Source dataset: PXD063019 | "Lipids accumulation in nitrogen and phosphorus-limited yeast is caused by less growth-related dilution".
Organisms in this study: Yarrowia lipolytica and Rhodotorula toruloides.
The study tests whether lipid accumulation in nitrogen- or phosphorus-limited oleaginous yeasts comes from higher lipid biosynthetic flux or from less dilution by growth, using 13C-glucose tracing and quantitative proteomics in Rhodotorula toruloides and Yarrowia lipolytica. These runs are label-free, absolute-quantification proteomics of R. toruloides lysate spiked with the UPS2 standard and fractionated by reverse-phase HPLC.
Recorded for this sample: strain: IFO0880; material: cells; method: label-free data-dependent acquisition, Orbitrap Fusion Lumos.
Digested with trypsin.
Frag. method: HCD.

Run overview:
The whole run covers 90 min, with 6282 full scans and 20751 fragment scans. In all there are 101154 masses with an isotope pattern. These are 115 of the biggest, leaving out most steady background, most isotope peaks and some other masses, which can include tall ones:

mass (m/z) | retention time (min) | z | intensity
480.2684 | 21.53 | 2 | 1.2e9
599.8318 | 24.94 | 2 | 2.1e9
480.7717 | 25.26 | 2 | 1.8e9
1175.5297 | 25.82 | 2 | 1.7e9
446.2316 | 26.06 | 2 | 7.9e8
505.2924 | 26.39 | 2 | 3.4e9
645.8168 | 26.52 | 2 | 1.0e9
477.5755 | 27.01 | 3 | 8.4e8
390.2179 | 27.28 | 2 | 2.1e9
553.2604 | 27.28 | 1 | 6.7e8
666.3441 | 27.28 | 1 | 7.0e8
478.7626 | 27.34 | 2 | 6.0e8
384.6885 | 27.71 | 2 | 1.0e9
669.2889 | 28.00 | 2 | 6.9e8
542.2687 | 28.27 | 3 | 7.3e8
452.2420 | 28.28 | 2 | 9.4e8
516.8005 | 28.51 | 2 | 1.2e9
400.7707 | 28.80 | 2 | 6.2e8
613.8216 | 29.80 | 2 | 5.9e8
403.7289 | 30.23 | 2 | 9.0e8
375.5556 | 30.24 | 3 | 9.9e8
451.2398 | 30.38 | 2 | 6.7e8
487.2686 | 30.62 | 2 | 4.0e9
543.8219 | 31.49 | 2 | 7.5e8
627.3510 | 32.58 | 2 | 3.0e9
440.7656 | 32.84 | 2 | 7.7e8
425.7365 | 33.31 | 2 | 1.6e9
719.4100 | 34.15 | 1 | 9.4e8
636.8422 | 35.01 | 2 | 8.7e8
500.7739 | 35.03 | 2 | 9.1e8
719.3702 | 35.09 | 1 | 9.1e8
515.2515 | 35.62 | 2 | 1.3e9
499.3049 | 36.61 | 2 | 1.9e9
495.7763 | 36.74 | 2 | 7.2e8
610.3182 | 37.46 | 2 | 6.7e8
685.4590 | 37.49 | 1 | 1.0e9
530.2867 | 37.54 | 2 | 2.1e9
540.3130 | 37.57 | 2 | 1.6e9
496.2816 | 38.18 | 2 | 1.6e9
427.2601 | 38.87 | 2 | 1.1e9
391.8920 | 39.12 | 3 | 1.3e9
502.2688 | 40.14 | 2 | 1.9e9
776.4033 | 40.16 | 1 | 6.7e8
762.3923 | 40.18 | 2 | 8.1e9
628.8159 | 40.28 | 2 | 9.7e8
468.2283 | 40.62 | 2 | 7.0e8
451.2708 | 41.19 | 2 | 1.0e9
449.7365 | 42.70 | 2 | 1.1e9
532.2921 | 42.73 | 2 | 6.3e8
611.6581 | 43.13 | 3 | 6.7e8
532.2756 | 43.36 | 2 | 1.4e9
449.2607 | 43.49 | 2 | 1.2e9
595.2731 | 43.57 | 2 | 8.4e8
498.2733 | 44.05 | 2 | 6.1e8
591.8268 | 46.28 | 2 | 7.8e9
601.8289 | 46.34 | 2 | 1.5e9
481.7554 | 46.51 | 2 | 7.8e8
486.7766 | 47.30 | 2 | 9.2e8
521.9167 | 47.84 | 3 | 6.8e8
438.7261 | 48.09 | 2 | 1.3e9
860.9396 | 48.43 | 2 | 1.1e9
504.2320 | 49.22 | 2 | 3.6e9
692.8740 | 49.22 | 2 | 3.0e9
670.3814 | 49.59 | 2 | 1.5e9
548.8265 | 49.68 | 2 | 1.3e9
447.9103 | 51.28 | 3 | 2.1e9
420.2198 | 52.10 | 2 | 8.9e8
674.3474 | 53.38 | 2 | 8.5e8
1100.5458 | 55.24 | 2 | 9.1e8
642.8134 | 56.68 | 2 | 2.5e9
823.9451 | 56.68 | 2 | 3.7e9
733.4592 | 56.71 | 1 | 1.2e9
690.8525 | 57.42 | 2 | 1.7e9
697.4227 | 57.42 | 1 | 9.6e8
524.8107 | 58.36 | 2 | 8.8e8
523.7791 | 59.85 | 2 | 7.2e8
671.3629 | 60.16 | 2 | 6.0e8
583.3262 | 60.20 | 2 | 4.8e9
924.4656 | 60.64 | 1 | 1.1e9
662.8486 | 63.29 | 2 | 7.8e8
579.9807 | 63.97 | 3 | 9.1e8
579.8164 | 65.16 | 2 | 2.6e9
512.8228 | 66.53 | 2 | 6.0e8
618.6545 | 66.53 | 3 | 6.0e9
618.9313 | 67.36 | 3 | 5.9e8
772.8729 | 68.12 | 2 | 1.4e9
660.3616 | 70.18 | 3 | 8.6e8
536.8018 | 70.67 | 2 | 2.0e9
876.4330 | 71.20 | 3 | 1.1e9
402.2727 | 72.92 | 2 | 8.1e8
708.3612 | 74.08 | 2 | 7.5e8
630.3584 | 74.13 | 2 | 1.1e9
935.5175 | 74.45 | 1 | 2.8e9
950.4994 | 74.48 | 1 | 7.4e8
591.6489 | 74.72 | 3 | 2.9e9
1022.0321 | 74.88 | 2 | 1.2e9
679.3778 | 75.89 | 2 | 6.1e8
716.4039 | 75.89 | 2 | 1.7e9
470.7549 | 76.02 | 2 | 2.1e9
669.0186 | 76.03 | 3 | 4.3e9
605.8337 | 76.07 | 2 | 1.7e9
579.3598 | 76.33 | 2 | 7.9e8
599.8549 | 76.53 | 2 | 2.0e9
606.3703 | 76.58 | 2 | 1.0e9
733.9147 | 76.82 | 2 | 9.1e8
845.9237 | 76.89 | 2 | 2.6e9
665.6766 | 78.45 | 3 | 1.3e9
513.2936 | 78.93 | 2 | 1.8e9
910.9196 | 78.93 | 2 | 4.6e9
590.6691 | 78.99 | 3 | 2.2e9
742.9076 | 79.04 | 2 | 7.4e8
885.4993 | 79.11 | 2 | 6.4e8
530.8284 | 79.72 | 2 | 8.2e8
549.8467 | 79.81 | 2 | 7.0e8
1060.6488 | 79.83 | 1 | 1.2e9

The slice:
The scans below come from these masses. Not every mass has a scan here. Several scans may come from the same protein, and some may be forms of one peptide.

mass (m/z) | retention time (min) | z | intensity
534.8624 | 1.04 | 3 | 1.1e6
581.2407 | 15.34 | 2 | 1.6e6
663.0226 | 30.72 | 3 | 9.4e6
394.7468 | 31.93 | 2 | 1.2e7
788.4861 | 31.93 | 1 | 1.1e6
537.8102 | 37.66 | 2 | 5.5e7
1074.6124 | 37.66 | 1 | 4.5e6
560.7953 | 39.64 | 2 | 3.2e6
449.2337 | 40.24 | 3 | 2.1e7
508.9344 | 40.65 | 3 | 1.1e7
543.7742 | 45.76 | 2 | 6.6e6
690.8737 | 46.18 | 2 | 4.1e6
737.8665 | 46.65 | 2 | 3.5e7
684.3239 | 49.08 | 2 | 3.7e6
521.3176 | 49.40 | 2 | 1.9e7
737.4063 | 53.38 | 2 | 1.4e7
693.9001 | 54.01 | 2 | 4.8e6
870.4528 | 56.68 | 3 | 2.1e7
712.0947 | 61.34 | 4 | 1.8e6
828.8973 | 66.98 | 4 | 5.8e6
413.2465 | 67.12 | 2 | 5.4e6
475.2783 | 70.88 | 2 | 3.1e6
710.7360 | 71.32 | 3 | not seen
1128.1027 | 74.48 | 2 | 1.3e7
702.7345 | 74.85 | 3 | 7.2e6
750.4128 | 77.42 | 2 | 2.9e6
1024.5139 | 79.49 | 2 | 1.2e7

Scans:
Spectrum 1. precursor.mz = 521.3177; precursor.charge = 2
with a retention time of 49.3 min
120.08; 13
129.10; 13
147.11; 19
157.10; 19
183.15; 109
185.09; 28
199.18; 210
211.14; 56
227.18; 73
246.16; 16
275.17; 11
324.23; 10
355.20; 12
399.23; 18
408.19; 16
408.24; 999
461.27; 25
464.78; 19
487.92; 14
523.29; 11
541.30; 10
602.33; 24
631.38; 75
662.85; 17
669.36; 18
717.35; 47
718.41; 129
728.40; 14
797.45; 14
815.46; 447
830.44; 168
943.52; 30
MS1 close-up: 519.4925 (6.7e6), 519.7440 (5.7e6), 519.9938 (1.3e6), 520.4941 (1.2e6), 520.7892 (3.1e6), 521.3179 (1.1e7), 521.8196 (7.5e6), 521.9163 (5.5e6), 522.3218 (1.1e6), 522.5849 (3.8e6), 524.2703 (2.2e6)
Labelled peaks: 147.11 [y1 +K], 275.17 [y2 +Q], 461.27 [y4 +SV], 631.38 [y6 +GL], 718.41 [y7 +S], 815.46 [y8 +P], 408.24 [y8++], 464.78 [y9++ +L], 227.18 [b2 +LL], 324.23 [b3 +P], 129.10 [y1-H2O], 797.45 [y8-H2O], 399.23 [y8-H2O++], 199.18 [a2], 157.10 [internal PS-CO], 183.15 [internal LP-CO], 185.09 [internal PS], 211.14 [internal LP], 355.20 [internal LPSG], 541.30 [internal PSGLSV]
Top candidate: LLPSGLSVQK
Est. probability: 98%
Protein: Aminomethyltransferase (FGENESH: predicted gene_3.132, A0A0K3CBB6)

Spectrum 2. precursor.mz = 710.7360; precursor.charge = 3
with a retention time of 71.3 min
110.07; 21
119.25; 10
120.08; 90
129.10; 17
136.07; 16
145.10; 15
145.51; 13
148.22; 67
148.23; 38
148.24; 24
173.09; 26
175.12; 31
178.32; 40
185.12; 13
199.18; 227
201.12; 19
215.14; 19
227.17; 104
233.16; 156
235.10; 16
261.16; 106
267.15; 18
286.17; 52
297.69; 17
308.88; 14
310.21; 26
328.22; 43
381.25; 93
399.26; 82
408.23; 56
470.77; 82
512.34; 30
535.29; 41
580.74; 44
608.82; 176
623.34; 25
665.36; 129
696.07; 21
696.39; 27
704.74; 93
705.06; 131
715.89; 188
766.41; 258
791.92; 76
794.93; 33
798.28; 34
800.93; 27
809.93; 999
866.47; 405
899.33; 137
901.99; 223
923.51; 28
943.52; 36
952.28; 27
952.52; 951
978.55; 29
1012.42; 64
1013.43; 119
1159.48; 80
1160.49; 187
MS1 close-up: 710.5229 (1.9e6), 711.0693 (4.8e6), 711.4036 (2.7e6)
Labelled peaks: 175.12 [y1 +R], 470.77 [y9++], 535.29 [y10++ +E], 608.82 [y11++ +F], 665.36 [y12++ +I], 715.89 [y13++ +T], 766.41 [y14++ +T], 809.93 [y15++ +S], 866.47 [y16++ +I], 901.99 [y17++ +A], 952.52 [y18++ +T], 227.17 [b2 +LI], 328.22 [b3 +T], 399.26 [b4 +A], 512.34 [b5 +I], 978.55 [b19++], 923.51 [y9-NH3], 800.93 [y15-H2O++], 943.52 [y18-H2O++], 310.21 [b3-H2O], 381.25 [b4-H2O], 199.18 [a2], 704.74 [prec-H2O+++], 705.06 [prec-NH3+++], 145.10 [internal TA-CO], 173.09 [internal TA], 201.12 [internal IS], 215.14 [internal IT], 233.16 [internal IF-CO], 261.16 [internal IF], 286.17 [internal ITA], 120.08 [imm(F)]
Top candidate: LITAISTTIFEPSARPASVR
Est. probability: 99%
Protein: Uncharacterized protein (FGENESH: predicted gene_7.310, A0A0K3CEB6)

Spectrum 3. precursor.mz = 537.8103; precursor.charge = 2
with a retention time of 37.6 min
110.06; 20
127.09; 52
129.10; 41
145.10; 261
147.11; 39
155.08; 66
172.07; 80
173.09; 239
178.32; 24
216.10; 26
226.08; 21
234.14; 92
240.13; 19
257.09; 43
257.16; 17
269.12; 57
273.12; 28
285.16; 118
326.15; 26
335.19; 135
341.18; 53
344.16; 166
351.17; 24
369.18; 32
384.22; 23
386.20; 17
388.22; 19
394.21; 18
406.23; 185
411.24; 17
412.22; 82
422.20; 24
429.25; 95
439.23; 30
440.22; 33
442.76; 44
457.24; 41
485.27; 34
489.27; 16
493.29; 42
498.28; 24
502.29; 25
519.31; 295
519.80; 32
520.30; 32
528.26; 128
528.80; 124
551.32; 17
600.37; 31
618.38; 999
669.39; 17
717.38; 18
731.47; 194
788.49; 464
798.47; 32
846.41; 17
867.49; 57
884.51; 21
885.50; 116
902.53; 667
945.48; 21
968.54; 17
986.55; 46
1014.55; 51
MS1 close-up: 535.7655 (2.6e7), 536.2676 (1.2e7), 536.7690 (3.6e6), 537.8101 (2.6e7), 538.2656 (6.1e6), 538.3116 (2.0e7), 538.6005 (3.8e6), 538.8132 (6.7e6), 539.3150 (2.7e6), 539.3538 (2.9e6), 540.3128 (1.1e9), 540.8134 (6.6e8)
Labelled peaks: 147.11 [y1 +K], 234.14 [y2 +S], 335.19 [y3 +T], 406.23 [y4 +A], 519.31 [y5 +L], 618.38 [y6 +V], 731.47 [y7 +I], 788.49 [y8 +G], 902.53 [y9 +N], 502.29 [y10++ +T], 173.09 [b2 +AT], 344.16 [b4 +NG], 457.24 [b5 +I], 669.39 [b7 +VL], 129.10 [y1-H2O], 388.22 [y4-H2O], 600.37 [y6-H2O], 884.51 [y9-H2O], 885.50 [y9-NH3], 442.76 [y9-H2O++], 986.55 [y10-NH3], 493.29 [y10-H2O++], 155.08 [b2-H2O], 269.12 [b3-H2O], 326.15 [b4-H2O], 439.23 [b5-H2O], 440.22 [b5-NH3], 145.10 [a2], 429.25 [a5], 528.80 [prec-H2O++], 172.07 [internal NG], 216.10 [internal TN], 273.12 [internal TNG], 285.16 [internal NGI], 384.22 [internal NGIV], 386.20 [internal TNGI]
Top candidate: ATNGIVLATSK
Est. probability: 99%
Protein: Proteasome subunit alpha type (Rt10032_c05g2280, A0A511KD17)

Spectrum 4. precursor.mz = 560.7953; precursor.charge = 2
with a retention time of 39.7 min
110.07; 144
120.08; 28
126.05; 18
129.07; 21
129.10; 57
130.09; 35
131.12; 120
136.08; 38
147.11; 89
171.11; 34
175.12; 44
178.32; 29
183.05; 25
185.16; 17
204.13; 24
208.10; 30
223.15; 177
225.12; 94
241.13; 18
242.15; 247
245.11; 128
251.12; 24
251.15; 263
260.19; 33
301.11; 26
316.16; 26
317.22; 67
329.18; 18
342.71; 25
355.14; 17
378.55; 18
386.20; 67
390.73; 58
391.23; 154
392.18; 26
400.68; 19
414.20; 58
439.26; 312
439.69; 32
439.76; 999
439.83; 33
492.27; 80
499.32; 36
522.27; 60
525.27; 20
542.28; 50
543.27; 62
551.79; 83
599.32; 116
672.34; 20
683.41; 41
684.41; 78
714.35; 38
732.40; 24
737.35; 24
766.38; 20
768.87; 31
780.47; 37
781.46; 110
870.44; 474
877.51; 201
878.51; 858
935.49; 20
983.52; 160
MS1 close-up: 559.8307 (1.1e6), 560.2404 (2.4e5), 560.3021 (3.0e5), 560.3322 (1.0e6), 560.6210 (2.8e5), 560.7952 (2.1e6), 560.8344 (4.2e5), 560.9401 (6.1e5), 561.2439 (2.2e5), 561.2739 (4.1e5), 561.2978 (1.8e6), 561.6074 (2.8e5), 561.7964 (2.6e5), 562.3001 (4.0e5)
Labelled peaks: 147.11 [y1 +K], 260.19 [y2 +I], 391.23 [y3 +M], 599.32 [b5], 129.10 [y1-H2O], 130.09 [y1-NH3], 551.79 [prec-H2O++]
Top candidate: KQLNDMMIK
Est. probability: 30%
Protein: U3 small nucleolar RNA-associated protein 10 (UTP10, Q6C457, Yarrowia lipolytica), if the peptide is right

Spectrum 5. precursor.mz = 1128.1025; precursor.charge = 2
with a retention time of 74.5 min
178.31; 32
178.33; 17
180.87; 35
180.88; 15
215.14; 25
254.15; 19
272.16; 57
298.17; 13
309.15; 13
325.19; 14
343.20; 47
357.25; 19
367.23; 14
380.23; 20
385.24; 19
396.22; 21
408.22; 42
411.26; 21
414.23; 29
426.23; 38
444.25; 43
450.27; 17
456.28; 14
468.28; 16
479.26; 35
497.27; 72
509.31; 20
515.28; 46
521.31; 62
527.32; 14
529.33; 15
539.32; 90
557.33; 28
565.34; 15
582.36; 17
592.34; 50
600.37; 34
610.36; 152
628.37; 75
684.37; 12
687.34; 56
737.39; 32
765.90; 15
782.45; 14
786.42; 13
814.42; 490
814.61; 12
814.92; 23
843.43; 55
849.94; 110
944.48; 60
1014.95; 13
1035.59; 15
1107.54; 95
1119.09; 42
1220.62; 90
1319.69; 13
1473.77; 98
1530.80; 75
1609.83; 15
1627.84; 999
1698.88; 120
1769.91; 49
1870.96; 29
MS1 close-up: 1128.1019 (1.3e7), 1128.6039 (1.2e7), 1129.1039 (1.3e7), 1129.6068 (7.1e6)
Labelled peaks: 343.20 [y3 +PAR], 444.25 [y4 +T], 687.34 [y7 +GGE], 786.42 [y8 +V], 843.43 [y9 +G], 944.48 [y10 +T], 1107.54 [y11 +Y], 1220.62 [y12 +L], 1319.69 [y13 +V], 1473.77 [y15 +PG], 737.39 [y15++], 1530.80 [y16 +G], 765.90 [y16++], 1627.84 [y17 +P], 814.42 [y17++], 1698.88 [y18 +A], 849.94 [y18++], 1769.91 [y19 +A], 1870.96 [y20 +T], 215.14 [b2 +TL], 272.16 [b3 +G], 385.24 [b4 +L], 557.33 [b6 +TA], 628.37 [b7 +A], 782.45 [b9 +PG], 1035.59 [b12 +PGV], 1609.83 [y17-H2O], 254.15 [b3-H2O], 367.23 [b4-H2O], 468.28 [b5-H2O], 539.32 [b6-H2O], 610.36 [b7-H2O], 357.25 [a4], 529.33 [a6], 600.37 [a7], 1119.09 [prec-H2O++], 408.22 [internal PGPGV], 521.31 [internal PGPGVL]
Top candidate: TLGLTAAPGPGVLYTGVGGETPAR
Est. probability: 99%
Protein: Proteophosphoglycan ppg4 (AAT19DRAFT_14409, A0A2T0ABL5)

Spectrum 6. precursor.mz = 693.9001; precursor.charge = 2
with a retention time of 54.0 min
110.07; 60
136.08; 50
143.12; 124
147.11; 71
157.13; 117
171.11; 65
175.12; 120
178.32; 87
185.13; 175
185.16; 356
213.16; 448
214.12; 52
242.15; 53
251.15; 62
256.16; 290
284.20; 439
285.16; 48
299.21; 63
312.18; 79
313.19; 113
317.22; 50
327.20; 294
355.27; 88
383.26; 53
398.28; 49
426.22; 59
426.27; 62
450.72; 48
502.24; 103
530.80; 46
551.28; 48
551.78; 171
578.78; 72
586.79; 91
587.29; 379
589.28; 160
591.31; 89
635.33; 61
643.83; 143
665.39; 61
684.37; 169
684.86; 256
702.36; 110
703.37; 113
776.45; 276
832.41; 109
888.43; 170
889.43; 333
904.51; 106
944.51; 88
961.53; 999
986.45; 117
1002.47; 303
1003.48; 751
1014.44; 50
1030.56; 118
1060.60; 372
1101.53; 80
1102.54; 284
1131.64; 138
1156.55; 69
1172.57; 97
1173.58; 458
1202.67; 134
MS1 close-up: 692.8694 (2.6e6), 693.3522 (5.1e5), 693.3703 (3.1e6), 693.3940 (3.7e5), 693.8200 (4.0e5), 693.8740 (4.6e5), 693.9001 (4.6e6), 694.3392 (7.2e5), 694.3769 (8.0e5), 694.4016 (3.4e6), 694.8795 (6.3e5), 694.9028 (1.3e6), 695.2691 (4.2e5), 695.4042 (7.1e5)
Labelled peaks: 147.11 [y1 +K], 317.22 [y3 +GI], 776.45 [y8], 904.51 [y9 +Q], 961.53 [y10 +G], 1060.60 [y11 +V], 530.80 [y11++], 1131.64 [y12 +A], 1202.67 [y13 +A], 185.13 [b2 +AL], 256.16 [b3 +A], 327.20 [b4 +A], 426.27 [b5 +V], 299.21 [y3-H2O], 944.51 [y10-NH3], 157.13 [a2], 242.15 [internal AAV], 284.20 [internal LGI], 285.16 [internal VGQ]
Top candidate: ALAAVGQGTTSLGIK
Est. probability: 99%
Protein: Proteasome subunit alpha type (Rt10032_c05g2280, A0A511KD17)

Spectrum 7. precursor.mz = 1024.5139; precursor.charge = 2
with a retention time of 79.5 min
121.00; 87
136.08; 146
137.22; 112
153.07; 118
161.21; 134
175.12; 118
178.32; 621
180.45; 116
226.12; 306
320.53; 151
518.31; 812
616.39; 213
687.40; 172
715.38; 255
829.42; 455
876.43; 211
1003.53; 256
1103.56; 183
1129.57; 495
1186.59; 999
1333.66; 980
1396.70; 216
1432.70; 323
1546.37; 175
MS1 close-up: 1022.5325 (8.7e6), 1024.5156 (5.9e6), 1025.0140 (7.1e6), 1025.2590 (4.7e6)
Labelled peaks: 175.12 [y1 +R], 518.31 [y4 +PFV], 876.43 [y8], 1129.57 [y11 +PGV], 1186.59 [y12 +G], 1333.66 [y13 +F], 1432.70 [y14 +V], 829.42 [y16++ +PQ], 715.38 [b6], 226.12 [internal PQ], 136.08 [imm(Y)]
Top candidate: YLNPQVFGPGVGADDPFVR
Est. probability: 90%
Protein: FGENESH: predicted gene_7.204 protein (FGENESH: predicted gene_7.204, A0A0K3CG96)

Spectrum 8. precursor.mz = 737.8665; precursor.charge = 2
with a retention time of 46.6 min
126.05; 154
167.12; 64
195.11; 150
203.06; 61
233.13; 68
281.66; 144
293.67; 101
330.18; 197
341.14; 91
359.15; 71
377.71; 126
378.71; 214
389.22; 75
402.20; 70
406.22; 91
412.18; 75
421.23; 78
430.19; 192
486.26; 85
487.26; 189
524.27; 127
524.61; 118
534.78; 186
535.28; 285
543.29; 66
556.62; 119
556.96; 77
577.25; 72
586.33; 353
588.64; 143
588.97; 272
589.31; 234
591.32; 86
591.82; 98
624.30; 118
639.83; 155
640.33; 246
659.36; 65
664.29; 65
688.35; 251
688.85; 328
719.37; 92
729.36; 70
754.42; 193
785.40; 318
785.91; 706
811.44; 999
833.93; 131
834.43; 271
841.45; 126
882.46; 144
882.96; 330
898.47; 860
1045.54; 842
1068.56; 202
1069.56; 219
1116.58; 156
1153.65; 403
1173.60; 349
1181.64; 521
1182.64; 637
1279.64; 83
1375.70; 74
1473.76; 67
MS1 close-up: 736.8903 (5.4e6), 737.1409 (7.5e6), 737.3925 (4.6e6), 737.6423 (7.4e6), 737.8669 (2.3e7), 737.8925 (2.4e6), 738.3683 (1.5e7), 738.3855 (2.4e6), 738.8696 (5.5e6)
Labelled peaks: 487.26 [y5], 586.33 [y6 +V], 811.44 [y8 +PQ], 406.22 [y8++], 898.47 [y9 +S], 1045.54 [y10 +F], 1116.58 [y11 +A], 1173.60 [y12 +G], 203.06 [b2 +SD], 359.15 [b4 +VG], 430.19 [b5 +A], 577.25 [b6 +F], 664.29 [b7 +S], 341.14 [b4-H2O], 412.18 [b5-H2O], 402.20 [a5], 729.36 [prec-NH3++]
Top candidate: SDVGAFSPQVGTGPR
Est. probability: 99%
Protein: BY PROTMAP: gi|472581890|gb|EMS19598.1| putative glycosyltransferase family 49 protein [Rhodosporidium toruloides NP11] gi|647394936|emb|CDR36171.1| RHTO0S01e15786g1_1 [Rhodosporidium toruloides] (FGENESH: predicted gene_1.724, A0A0K3C7Q7)
Probably co-isolated: GRGPPPPPPSAGLPPPPPPPGADSPAPGERK (4+), giving 659.36 [b7], 754.42 [y7], 841.45 [y8], 1068.56 [b12], 1181.64 [b13]

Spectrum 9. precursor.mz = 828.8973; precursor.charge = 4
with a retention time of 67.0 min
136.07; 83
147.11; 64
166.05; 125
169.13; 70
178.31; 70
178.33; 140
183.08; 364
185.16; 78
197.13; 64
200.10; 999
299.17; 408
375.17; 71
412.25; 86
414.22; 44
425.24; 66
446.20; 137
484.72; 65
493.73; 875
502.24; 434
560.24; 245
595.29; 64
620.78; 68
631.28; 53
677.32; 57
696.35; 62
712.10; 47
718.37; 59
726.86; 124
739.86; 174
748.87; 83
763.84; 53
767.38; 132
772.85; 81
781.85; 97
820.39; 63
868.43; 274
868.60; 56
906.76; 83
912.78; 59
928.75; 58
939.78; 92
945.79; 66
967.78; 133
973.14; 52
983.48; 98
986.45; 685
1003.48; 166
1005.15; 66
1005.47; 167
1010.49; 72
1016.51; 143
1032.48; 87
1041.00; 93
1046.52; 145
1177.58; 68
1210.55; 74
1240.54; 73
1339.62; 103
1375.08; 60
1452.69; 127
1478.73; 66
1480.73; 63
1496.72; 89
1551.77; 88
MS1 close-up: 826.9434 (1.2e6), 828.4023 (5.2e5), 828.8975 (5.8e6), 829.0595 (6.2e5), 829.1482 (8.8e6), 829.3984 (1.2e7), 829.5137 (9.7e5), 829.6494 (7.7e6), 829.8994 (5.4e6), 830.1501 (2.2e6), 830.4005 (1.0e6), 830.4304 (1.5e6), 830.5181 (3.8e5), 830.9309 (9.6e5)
Labelled peaks: -
Top candidate: not identified

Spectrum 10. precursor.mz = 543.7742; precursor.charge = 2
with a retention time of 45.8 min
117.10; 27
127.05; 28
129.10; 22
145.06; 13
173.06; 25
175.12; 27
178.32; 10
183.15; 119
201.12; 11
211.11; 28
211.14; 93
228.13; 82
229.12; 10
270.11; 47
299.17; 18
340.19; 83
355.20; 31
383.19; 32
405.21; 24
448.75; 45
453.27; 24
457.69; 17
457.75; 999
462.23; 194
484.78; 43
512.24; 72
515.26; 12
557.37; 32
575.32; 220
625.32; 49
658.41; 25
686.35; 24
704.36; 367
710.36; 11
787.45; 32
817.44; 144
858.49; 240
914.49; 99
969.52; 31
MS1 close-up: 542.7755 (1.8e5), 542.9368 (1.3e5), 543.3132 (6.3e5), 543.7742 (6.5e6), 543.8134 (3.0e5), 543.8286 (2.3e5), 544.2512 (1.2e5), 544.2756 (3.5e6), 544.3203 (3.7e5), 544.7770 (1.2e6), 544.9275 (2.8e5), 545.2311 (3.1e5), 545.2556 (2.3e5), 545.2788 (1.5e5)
Labelled peaks: 175.12 [y1 +R], 405.21 [y3 +TE], 462.23 [y4 +G], 575.32 [y5 +L], 704.36 [y6 +E], 817.44 [y7 +L], 914.49 [y8 +P], 457.75 [y8++], 515.26 [y9++ +D], 173.06 [b2 +GD], 270.11 [b3 +P], 383.19 [b4 +L], 512.24 [b5 +E], 625.32 [b6 +L], 686.35 [y6-H2O], 448.75 [y8-H2O++], 145.06 [a2], 355.20 [a4], 183.15 [internal PL-CO], 211.14 [internal PL], 340.19 [internal PLE], 453.27 [internal PLEL]
Top candidate: GDPLELGTER
Est. probability: 99%
Protein: BY PROTMAP: gi|472582460|gb|EMS20146.1| amidohydrolase family protein [Rhodosporidium toruloides NP11] gi|647402412|emb|CDR48666.1| RHTO0S19e01992g1_1 [Rhodosporidium toruloides] (FGENESH: predicted gene_13.230, A0A0K3CLK1)
Probably co-isolated: VQAETPSLLK (2+), giving 228.13 [b2], 299.17 [b3], 557.37 [y5], 658.41 [y6], 787.45 [y7], 858.49 [y8]

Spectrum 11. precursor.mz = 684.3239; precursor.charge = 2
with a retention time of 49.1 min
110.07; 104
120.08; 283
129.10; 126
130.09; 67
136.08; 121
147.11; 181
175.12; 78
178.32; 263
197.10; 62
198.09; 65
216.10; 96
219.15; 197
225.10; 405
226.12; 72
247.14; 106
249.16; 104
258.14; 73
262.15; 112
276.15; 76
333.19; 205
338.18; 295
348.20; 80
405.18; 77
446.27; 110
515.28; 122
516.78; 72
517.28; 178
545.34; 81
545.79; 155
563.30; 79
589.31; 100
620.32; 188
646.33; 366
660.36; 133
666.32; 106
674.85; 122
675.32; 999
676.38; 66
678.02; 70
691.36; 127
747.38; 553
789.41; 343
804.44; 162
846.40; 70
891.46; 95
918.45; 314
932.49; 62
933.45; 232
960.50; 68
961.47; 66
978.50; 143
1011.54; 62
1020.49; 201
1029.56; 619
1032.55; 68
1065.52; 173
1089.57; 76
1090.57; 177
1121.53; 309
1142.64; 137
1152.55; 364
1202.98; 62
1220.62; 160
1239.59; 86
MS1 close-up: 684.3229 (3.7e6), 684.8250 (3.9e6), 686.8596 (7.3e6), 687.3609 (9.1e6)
Labelled peaks: -
Top candidate: no confident match
Some peaks fit a peptide that may have been co-isolated: VFTSWTGGGAAASR (2+), giving 175.12 [y1], 247.14 [b2], 262.15 [y2], 333.19 [y3], 589.31 [y7], 646.33 [y8], 747.38 [y9], 933.45 [y10], 1020.49 [y11], 1121.53 [y12]

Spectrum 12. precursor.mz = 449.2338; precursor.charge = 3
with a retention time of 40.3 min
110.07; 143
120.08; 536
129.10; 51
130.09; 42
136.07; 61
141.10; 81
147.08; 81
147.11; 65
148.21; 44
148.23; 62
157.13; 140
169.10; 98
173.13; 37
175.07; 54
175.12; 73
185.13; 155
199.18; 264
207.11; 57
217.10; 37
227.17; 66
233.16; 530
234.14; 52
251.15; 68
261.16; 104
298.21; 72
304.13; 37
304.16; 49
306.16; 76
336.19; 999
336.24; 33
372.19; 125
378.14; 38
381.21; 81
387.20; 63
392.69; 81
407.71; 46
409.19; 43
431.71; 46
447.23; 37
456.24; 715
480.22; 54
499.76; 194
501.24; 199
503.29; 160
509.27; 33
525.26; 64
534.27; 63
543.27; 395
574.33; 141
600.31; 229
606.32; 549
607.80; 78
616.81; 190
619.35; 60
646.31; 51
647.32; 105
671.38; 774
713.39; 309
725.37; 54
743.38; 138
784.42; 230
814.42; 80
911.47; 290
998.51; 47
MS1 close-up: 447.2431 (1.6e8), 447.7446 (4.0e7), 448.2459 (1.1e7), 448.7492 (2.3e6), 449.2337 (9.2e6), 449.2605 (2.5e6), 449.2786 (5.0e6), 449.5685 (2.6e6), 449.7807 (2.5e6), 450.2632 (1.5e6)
Labelled peaks: 147.11 [y1 +K], 234.14 [y2 +S], 381.21 [y3 +F], 509.27 [y4 +Q], 606.32 [y5 +P], 743.38 [y6 +H], 372.19 [y6++], 814.42 [y7 +A], 407.71 [y7++], 911.47 [y8 +P], 456.24 [y8++], 998.51 [y9 +S], 499.76 [y9++], 543.27 [y10++ +S], 616.81 [y11++ +F], 261.16 [b2 +LF], 129.10 [y1-H2O], 130.09 [y1-NH3], 725.37 [y6-H2O], 447.23 [y8-H2O++], 534.27 [y10-H2O++], 607.80 [y11-H2O++], 233.16 [a2], 141.10 [internal PA-CO], 147.08 [internal SS-CO], 169.10 [internal PA], 175.07 [internal SS], 306.16 [internal PAH], 110.07 [imm(H)], 120.08 [imm(F)]
Top candidate: LFSSPAHPQFSK
Est. probability: 99%
Protein: Proteophosphoglycan ppg4 (AAT19DRAFT_14409, A0A2T0ABL5)

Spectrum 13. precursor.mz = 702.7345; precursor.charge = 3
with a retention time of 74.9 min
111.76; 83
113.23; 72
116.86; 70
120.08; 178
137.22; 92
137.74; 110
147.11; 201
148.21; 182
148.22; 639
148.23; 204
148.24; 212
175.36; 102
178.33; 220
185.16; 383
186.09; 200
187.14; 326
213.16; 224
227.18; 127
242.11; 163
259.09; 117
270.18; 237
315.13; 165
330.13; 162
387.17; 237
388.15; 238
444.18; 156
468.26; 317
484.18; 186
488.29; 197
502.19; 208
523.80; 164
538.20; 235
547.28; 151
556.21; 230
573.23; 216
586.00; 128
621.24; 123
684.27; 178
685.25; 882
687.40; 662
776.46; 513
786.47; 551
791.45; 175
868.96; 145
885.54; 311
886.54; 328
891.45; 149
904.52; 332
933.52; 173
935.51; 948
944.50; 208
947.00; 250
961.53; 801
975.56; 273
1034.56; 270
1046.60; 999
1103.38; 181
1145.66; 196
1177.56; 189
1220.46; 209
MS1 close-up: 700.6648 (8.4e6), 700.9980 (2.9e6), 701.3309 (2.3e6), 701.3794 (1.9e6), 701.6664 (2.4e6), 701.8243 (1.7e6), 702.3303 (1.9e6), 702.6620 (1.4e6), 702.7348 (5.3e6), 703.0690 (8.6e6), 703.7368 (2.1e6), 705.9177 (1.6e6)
Relative to scan 6, this peptide measures about 719.40 Da heavier. The peaks in common include that scan's y1, y8 and y10. Shifted by that mass: scan 6's b2 to 904.52 (b8 here), b3 to 975.56 (b9 here), b4 to 1046.60 (b10 here), b5 to 1145.66 (b11 here).
Labelled peaks: 147.11 [y1 +K], 776.46 [y8], 961.53 [y10 +GQ], 213.16 [b2 +LV], 791.45 [b7], 904.52 [b8 +L], 975.56 [b9 +A], 488.29 [b9++], 1046.60 [b10 +A], 523.80 [b10++], 1145.66 [b11 +V], 944.50 [y10-NH3], 185.16 [a2]
Top candidate: LVQIEHALAAVGQGTTSLGIK
Est. probability: 90%
Protein: Proteasome subunit alpha type (Rt10032_c05g2280, A0A511KD17)

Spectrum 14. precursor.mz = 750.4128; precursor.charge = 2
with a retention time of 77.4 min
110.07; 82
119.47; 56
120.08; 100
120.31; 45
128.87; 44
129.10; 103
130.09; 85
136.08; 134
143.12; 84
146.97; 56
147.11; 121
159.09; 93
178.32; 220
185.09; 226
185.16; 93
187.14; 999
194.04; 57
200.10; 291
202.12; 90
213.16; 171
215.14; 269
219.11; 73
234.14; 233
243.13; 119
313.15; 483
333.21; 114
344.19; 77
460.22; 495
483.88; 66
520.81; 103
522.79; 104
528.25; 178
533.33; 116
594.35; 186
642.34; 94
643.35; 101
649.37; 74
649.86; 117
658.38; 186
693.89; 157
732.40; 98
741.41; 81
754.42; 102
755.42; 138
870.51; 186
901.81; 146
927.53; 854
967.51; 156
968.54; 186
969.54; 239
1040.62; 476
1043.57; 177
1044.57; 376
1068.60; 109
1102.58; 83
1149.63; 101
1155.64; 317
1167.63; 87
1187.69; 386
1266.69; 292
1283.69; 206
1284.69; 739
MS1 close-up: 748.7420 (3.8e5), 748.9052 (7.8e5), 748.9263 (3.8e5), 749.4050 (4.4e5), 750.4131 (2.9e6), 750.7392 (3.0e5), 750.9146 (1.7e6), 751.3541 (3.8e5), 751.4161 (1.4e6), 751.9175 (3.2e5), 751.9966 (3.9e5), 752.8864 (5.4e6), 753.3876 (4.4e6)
Labelled peaks: 147.11 [y1 +K], 234.14 [y2 +S], 333.21 [y3 +V], 533.33 [y5 +SL], 870.51 [y8 +SHI], 927.53 [y9 +G], 1040.62 [y10 +I], 520.81 [y10++], 1187.69 [y11 +F], 594.35 [y11++], 658.38 [y12++ +Q], 693.89 [y13++ +A], 185.09 [b2 +(+42.01)-AA], 313.15 [b3 +Q], 460.22 [b4 +F], 967.51 [b9], 1167.63 [b11 +SL], 1266.69 [b12 +V], 129.10 [y1-H2O], 130.09 [y1-NH3], 649.37 [y12-H2O++], 649.86 [y12-NH3++], 1149.63 [b11-H2O], 741.41 [prec-H2O++], 185.16 [internal LV-CO], 213.16 [internal LV], 110.07 [imm(H)], 120.08 [imm(F)]
Top candidate: (+42.01)-AAQFIGSHISLVSK
Est. probability: 99%
Protein: BY PROTMAP: gi|472583760|gb|EMS21384.1| G2/M transition checkpoint protein Sum2 [Rhodosporidium toruloides NP11] gi|647402178|emb|CDR48458.1| RHTO0S18e00496g1_1 [Rhodosporidium toruloides] (FGENESH: predicted gene_4.111, A0A0K3C9P0)

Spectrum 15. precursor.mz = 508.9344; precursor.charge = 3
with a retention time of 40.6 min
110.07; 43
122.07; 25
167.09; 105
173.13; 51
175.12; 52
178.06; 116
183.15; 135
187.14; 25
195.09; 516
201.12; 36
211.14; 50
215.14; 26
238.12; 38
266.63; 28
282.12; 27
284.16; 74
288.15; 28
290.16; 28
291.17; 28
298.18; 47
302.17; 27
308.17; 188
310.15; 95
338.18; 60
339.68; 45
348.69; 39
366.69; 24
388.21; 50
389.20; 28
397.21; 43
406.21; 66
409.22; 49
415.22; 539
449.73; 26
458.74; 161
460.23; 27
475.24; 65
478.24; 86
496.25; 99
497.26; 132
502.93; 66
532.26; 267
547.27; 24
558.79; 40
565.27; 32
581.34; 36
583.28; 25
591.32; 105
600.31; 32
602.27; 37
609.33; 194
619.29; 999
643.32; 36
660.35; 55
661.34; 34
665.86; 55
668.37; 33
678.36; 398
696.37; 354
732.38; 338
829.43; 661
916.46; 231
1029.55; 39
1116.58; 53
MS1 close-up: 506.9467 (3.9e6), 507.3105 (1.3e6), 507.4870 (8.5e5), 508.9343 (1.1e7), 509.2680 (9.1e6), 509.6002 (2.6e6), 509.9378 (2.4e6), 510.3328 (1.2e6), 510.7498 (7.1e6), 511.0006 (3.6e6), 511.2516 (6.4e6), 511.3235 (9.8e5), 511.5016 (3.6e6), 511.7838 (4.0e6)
Labelled peaks: 175.12 [y1 +R], 338.18 [y2 +Y], 475.24 [y3 +H], 238.12 [y3++], 532.26 [y4 +G], 266.63 [y4++], 619.29 [y5 +S], 310.15 [y5++], 732.38 [y6 +L], 366.69 [y6++], 829.43 [y7 +P], 415.22 [y7++], 916.46 [y8 +S], 458.74 [y8++], 1029.55 [y9 +L], 1116.58 [y10 +S], 558.79 [y10++], 665.86 [y12++ +LT], 195.09 [b2 +GH], 308.17 [b3 +L], 409.22 [b4 +T], 496.25 [b5 +S], 609.33 [b6 +L], 696.37 [b7 +S], 348.69 [b7++], 397.21 [b8++ +P], 602.27 [y5-NH3], 406.21 [y7-H2O++], 449.73 [y8-H2O++], 600.31 [y11-H2O++], 290.16 [b3-H2O], 478.24 [b5-H2O], 591.32 [b6-H2O], 678.36 [b7-H2O], 339.68 [b7-H2O++], 388.21 [b8-H2O++], 167.09 [a2], 581.34 [a6], 668.37 [a7], 502.93 [prec-H2O+++], 173.13 [internal SL-CO], 183.15 [internal PL-CO], 187.14 [internal LT-CO], 201.12 [internal SL], 211.14 [internal PL], 215.14 [internal LT], 282.12 [internal SGH], 284.16 [internal LTS-H2O], 288.15 [internal SLS], 298.18 [internal LSP], 302.17 [internal LTS], 389.20 [internal TSLS], 110.07 [imm(H)]
Top candidate: GHLTSLSPLSGHYR
Est. probability: 99%
Protein: Golgi transport protein Sly1 (Rt10032_c07g3162, A0A511KGV4)

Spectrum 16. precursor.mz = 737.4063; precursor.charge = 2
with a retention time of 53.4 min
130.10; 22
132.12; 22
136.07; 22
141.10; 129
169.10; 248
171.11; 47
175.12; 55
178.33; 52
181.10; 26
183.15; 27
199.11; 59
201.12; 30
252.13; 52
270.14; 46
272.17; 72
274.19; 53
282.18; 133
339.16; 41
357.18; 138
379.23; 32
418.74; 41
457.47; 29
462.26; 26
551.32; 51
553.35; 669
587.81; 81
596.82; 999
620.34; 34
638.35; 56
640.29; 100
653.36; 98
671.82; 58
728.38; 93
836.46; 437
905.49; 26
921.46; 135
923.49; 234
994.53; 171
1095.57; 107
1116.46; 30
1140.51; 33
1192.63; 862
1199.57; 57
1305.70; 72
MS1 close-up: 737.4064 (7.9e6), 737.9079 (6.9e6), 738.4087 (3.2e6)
Labelled peaks: 175.12 [y1 +R], 272.17 [y2 +P], 553.35 [y5 +PAL], 836.46 [y8 +PAD], 418.74 [y8++], 923.49 [y9 +S], 994.53 [y10 +A], 1095.57 [y11 +T], 1192.63 [y12 +P], 596.82 [y12++], 1305.70 [y13 +I], 653.36 [y13++], 169.10 [b2 +AP], 282.18 [b3 +I], 379.23 [b4 +P], 551.32 [b6 +TA], 638.35 [b7 +S], 921.46 [b10 +PAD], 905.49 [y9-H2O], 587.81 [y12-H2O++], 620.34 [b7-H2O], 141.10 [a2], 171.11 [internal PT-CO], 181.10 [internal PT-H2O], 199.11 [internal PT], 252.13 [internal PTA-H2O], 270.14 [internal PTA], 357.18 [internal PTAS]
Top candidate: APIPTASPADPALPR
Est. probability: 99%
Protein: RHTO0S11e01926g1_1 (RHTO0S_11e01926g, A0A061B6M8)

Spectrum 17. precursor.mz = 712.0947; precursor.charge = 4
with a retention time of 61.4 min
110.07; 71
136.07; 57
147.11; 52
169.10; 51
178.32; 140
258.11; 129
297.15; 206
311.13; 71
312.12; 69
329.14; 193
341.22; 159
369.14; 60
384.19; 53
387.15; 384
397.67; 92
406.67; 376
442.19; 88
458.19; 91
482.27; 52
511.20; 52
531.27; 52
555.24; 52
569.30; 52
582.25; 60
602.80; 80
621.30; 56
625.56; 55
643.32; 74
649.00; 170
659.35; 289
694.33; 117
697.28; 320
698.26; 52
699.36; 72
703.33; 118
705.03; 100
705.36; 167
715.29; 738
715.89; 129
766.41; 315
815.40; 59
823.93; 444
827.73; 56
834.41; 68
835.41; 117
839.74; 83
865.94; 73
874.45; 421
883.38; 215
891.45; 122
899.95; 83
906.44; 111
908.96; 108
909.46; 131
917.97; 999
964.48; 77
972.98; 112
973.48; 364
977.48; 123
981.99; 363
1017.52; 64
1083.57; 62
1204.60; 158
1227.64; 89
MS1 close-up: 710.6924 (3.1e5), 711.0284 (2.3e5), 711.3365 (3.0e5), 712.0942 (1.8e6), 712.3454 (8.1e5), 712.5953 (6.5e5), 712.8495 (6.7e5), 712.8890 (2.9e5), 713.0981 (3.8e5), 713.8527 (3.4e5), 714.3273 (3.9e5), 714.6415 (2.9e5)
Labelled peaks: 147.11 [y1 +K], 482.27 [y4 +PTH], 569.30 [y5 +S], 835.41 [y7 +HE], 906.44 [y8 +A], 977.48 [y9 +A], 1204.60 [y11 +NL], 602.80 [y11++], 659.35 [y12++ +I], 715.89 [y13++ +L], 766.41 [y14++ +T], 823.93 [y15++ +D], 874.45 [y16++ +T], 917.97 [y17++ +S], 981.99 [y18++ +Q], 1017.52 [y19++ +A], 839.74 [y24+++], 258.11 [b2 +QE], 329.14 [b3 +A], 715.29 [b7], 883.38 [b9 +PA], 815.40 [y15-NH3++], 865.94 [y16-NH3++], 908.96 [y17-H2O++], 909.46 [y17-NH3++], 972.98 [y18-H2O++], 973.48 [y18-NH3++], 311.13 [b3-H2O], 312.12 [b3-NH3], 582.25 [b6-H2O], 697.28 [b7-H2O], 698.26 [b7-NH3], 169.10 [internal AP], 297.15 [internal PAQ], 341.22 [internal LIN], 384.19 [internal PAQS], 387.15 [internal PSSD], 555.24 [internal PSSDPA], 110.07 [imm(H)]
Top candidate: QEAPSSDPAQSTDTLINLAAHESPTHK
Est. probability: 99%
Protein: FGENESH: predicted gene_7.204 protein (FGENESH: predicted gene_7.204, A0A0K3CG96)

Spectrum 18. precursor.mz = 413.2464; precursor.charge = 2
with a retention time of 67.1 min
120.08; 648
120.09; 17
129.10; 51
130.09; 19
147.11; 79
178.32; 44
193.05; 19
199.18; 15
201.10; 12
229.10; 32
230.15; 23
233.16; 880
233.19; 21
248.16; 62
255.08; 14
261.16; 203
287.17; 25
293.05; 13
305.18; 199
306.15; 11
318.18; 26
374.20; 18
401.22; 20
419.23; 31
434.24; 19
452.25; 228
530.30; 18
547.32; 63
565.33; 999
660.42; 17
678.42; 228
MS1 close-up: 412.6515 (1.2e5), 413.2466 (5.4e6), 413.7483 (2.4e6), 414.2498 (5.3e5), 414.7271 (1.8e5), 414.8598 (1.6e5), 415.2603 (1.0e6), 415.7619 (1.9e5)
Labelled peaks: 147.11 [y1 +K], 248.16 [y2 +T], 305.18 [y3 +G], 452.25 [y4 +F], 565.33 [y5 +L], 678.42 [y6 +I], 261.16 [b2 +FI], 129.10 [y1-H2O], 130.09 [y1-NH3], 230.15 [y2-H2O], 287.17 [y3-H2O], 434.24 [y4-H2O], 547.32 [y5-H2O], 233.16 [a2], 306.15 [internal FGT], 318.18 [internal LFG], 419.23 [internal LFGT], 120.08 [imm(F)]
Top candidate: FILFGTK
Est. probability: 90%

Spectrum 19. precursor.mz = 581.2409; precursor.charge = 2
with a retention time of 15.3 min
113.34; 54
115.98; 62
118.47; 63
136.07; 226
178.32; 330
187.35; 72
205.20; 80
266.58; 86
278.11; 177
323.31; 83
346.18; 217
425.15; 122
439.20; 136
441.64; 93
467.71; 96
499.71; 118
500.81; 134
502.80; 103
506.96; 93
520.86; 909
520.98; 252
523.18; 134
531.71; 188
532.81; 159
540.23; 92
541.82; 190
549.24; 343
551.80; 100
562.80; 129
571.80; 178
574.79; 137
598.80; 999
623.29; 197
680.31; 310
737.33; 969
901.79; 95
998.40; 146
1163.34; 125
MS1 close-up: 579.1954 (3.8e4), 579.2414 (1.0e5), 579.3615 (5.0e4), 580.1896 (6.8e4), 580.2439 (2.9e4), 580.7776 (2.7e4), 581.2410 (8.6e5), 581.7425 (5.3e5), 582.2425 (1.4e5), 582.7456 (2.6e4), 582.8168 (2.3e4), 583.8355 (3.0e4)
Labelled peaks: 346.18 [y4], 623.29 [y7 +GGY], 680.31 [y8 +G], 737.33 [y9 +G], 998.40 [y12 +GGM(+15.99)], 499.71 [y12++], 278.11 [b3 +YGG], 425.15 [b4 +M(+15.99)], 549.24 [y6-NH3], 467.71 [y12-CH4SO++], 136.07 [imm(Y)]
Top candidate: YGGM(+15.99)GGGGYGGGR
Est. probability: 99%
Protein: BY PROTMAP: gi|472583760|gb|EMS21384.1| G2/M transition checkpoint protein Sum2 [Rhodosporidium toruloides NP11] gi|647402178|emb|CDR48458.1| RHTO0S18e00496g1_1 [Rhodosporidium toruloides] (FGENESH: predicted gene_4.111, A0A0K3C9P0)

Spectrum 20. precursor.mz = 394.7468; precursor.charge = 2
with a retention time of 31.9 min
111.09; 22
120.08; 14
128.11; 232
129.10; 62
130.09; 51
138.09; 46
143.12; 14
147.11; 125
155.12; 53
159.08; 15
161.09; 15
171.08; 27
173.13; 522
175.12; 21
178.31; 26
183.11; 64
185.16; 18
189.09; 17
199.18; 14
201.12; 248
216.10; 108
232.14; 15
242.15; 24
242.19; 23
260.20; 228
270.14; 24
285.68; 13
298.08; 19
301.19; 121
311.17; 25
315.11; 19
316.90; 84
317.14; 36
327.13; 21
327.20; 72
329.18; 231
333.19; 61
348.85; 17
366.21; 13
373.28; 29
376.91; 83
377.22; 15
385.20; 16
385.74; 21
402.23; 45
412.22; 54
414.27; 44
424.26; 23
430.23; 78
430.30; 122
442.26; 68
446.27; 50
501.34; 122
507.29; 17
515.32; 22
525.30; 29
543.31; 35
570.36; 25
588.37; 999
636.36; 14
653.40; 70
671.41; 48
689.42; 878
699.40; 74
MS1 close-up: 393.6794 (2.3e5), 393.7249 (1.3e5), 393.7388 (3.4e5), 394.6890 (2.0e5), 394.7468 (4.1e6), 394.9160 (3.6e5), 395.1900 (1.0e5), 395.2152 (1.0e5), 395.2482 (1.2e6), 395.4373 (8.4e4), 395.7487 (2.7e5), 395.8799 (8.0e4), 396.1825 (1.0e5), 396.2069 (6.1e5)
Labelled peaks: 147.11 [y1 +K], 260.20 [y2 +I], 373.28 [y3 +L], 430.30 [y4 +G], 501.34 [y5 +A], 588.37 [y6 +S], 689.42 [y7 +T], 201.12 [b2 +VT], 129.10 [y1-H2O], 130.09 [y1-NH3], 242.19 [y2-H2O], 570.36 [y6-H2O], 285.68 [y6-H2O++], 671.41 [y7-H2O], 183.11 [b2-H2O], 270.14 [b3-H2O], 173.13 [a2], 385.74 [prec-H2O++], 159.08 [internal SA], 161.09 [internal TS-CO], 171.08 [internal TS-H2O], 189.09 [internal TS], 216.10 [internal SAG], 242.15 [internal AGL], 317.14 [internal TSAG], 329.18 [internal SAGL]
Top candidate: VTSAGLIK
Est. probability: 99%
Protein: Golgi transport protein Sly1 (Rt10032_c07g3162, A0A511KGV4)

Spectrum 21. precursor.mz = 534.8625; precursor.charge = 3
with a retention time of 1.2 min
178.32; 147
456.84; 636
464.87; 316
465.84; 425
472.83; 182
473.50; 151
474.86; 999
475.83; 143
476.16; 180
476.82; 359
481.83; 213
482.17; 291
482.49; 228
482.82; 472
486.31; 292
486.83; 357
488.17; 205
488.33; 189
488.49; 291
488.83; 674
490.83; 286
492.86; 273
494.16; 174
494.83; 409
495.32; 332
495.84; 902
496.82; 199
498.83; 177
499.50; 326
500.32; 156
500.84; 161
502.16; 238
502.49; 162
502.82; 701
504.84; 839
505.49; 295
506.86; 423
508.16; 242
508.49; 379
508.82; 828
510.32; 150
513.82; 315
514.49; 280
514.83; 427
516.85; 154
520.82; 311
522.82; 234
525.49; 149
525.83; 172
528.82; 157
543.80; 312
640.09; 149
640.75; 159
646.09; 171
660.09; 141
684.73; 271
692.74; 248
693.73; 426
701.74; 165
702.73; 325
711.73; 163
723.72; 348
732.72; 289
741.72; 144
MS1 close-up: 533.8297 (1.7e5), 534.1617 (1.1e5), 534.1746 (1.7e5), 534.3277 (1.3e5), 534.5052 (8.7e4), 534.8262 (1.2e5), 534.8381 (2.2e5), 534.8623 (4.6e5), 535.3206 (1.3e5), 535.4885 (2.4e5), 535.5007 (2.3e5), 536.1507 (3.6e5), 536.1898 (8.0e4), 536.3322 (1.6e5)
Labelled peaks: -
Top candidate: unassigned

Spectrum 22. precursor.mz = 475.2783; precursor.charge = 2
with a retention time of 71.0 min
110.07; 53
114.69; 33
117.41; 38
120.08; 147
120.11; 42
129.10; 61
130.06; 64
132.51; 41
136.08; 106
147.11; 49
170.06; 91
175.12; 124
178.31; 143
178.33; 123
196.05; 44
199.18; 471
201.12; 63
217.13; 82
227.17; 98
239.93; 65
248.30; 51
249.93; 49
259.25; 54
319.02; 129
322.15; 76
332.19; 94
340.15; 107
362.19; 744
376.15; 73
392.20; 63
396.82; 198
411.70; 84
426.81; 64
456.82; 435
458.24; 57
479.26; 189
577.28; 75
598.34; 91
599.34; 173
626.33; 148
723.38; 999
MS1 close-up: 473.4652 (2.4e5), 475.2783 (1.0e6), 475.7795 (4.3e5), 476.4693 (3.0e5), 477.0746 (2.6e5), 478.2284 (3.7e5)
Labelled peaks: 147.11 [y1 +K], 332.19 [y3 +GQ], 479.26 [y4 +F], 626.33 [y5 +F], 723.38 [y6 +P], 362.19 [y6++], 227.17 [b2 +LL], 129.10 [y1-H2O], 199.18 [a2], 577.28 [internal PFFGQ], 120.08 [imm(F)]
Top candidate: LLPFFGQK
Est. probability: 85%
Protein: ATP-dependent RNA helicase (FGENESH: predicted gene_8.487, A0A0K3CNN5)

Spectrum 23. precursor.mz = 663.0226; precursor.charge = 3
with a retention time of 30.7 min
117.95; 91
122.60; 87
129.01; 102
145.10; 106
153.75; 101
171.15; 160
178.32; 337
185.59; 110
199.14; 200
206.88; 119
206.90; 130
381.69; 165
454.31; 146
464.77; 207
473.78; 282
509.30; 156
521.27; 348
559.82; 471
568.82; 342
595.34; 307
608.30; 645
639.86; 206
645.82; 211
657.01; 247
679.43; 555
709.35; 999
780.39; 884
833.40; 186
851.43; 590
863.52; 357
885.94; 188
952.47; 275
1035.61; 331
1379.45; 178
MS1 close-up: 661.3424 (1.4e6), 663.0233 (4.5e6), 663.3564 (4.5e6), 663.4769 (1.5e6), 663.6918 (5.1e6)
Labelled peaks: 521.27 [y5], 608.30 [y6 +S], 709.35 [y7 +T], 780.39 [y8 +A], 851.43 [y9 +A], 952.47 [y10 +T], 199.14 [b2 +VV], 454.31 [b4 +VR], 679.43 [b7 +PGA], 863.52 [b9 +PS], 1035.61 [b11 +TA], 568.82 [b12++ +T], 639.86 [b14++ +AA], 381.69 [y8-H2O++], 645.82 [y14-H2O++], 473.78 [b10-H2O++], 509.30 [b11-H2O++], 559.82 [b12-H2O++], 595.34 [b13-H2O++], 171.15 [a2]
Top candidate: VVVRPGAPSTATAATSSSTAR
Est. probability: 99%
Protein: Uncharacterized protein (FGENESH: predicted gene_7.310, A0A0K3CEB6)

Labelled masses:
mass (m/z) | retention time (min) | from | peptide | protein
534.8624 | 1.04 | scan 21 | unlabelled | -
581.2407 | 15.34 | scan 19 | YGGM(+15.99)GGGGYGGGR | BY PROTMAP: gi|472583760|gb|EMS21384.1| G2/M transition checkpoint protein Sum2 [Rhodosporidium toruloides NP11] gi|647402178|emb|CDR48458.1| RHTO0S18e00496g1_1 [Rhodosporidium toruloides] (A0A0K3C9P0)
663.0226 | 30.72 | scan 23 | VVVRPGAPSTATAATSSSTAR | Uncharacterized protein (A0A0K3CEB6)
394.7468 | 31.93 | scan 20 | VTSAGLIK | Golgi transport protein Sly1 (A0A511KGV4)
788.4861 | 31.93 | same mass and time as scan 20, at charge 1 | VTSAGLIK | Golgi transport protein Sly1 (A0A511KGV4)
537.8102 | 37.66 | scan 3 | ATNGIVLATSK | Proteasome subunit alpha type (A0A511KD17)
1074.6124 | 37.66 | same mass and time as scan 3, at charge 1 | ATNGIVLATSK | Proteasome subunit alpha type (A0A511KD17)
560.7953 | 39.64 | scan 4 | KQLNDMMIK (only a guess) | UTP10, if the peptide is right
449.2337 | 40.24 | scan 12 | LFSSPAHPQFSK | Proteophosphoglycan ppg4 (A0A2T0ABL5)
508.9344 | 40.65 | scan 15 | GHLTSLSPLSGHYR | Golgi transport protein Sly1 (A0A511KGV4)
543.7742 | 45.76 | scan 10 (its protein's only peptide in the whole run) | GDPLELGTER | BY PROTMAP: gi|472582460|gb|EMS20146.1| amidohydrolase family protein [Rhodosporidium toruloides NP11] gi|647402412|emb|CDR48666.1| RHTO0S19e01992g1_1 [Rhodosporidium toruloides] (A0A0K3CLK1) (rests on one peptide)
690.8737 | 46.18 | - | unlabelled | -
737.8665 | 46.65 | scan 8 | SDVGAFSPQVGTGPR | BY PROTMAP: gi|472581890|gb|EMS19598.1| putative glycosyltransferase family 49 protein [Rhodosporidium toruloides NP11] gi|647394936|emb|CDR36171.1| RHTO0S01e15786g1_1 [Rhodosporidium toruloides] (A0A0K3C7Q7)
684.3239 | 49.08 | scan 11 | unlabelled | -
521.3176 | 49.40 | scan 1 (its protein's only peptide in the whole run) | LLPSGLSVQK | Aminomethyltransferase (A0A0K3CBB6) (rests on one peptide)
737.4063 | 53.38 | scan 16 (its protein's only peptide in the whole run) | APIPTASPADPALPR | RHTO0S11e01926g1_1 (A0A061B6M8) (rests on one peptide)
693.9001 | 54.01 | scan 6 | ALAAVGQGTTSLGIK | Proteasome subunit alpha type (A0A511KD17)
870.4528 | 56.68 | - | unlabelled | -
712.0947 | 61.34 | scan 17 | QEAPSSDPAQSTDTLINLAAHESPTHK | FGENESH: predicted gene_7.204 protein (A0A0K3CG96)
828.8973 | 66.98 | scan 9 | unlabelled | -
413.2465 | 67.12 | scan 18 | FILFGTK | -
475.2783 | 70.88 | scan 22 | LLPFFGQK | ATP-dependent RNA helicase (A0A0K3CNN5)
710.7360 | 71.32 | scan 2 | LITAISTTIFEPSARPASVR | Uncharacterized protein (A0A0K3CEB6)
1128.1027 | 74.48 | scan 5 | TLGLTAAPGPGVLYTGVGGETPAR | Proteophosphoglycan ppg4 (A0A2T0ABL5)
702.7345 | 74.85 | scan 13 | LVQIEHALAAVGQGTTSLGIK | Proteasome subunit alpha type (A0A511KD17)
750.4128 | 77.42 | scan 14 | (+42.01)-AAQFIGSHISLVSK | BY PROTMAP: gi|472583760|gb|EMS21384.1| G2/M transition checkpoint protein Sum2 [Rhodosporidium toruloides NP11] gi|647402178|emb|CDR48458.1| RHTO0S18e00496g1_1 [Rhodosporidium toruloides] (A0A0K3C9P0)
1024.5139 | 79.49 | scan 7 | YLNPQVFGPGVGADDPFVR | FGENESH: predicted gene_7.204 protein (A0A0K3CG96)

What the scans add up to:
- Scans 2 and 23: 2 peptides of Uncharacterized protein (FGENESH: predicted gene_7.310, A0A0K3CEB6). These scans cover residues 721-741 and 992-1011 of its 1342 residues.
- Scans 3, 6 and 13: 3 peptides of Proteasome subunit alpha type (Rt10032_c05g2280, A0A511KD17). These scans cover residues 23-54 of its 256 residues.
- Scans 5 and 12: 2 peptides of Proteophosphoglycan ppg4 (AAT19DRAFT_14409, A0A2T0ABL5). These scans cover residues 800-835 of its 945 residues.
- Scans 7 and 17: 2 peptides of FGENESH: predicted gene_7.204 protein (FGENESH: predicted gene_7.204, A0A0K3CG96). These scans cover residues 358-376 and 883-909 of its 1474 residues.
- Scans 14 and 19: 2 peptides of BY PROTMAP: gi|472583760|gb|EMS21384.1| G2/M transition checkpoint protein Sum2 [Rhodosporidium toruloides NP11] gi|647402178|emb|CDR48458.1| RHTO0S18e00496g1_1 [Rhodosporidium toruloides] (FGENESH: predicted gene_4.111, A0A0K3C9P0). These scans cover residues 2-15 and 451-463 of its 539 residues.
- Scans 15 and 20: 2 peptides of Golgi transport protein Sly1 (Rt10032_c07g3162, A0A511KGV4). These scans cover residues 1097-1104 and 1108-1121 of its 1290 residues.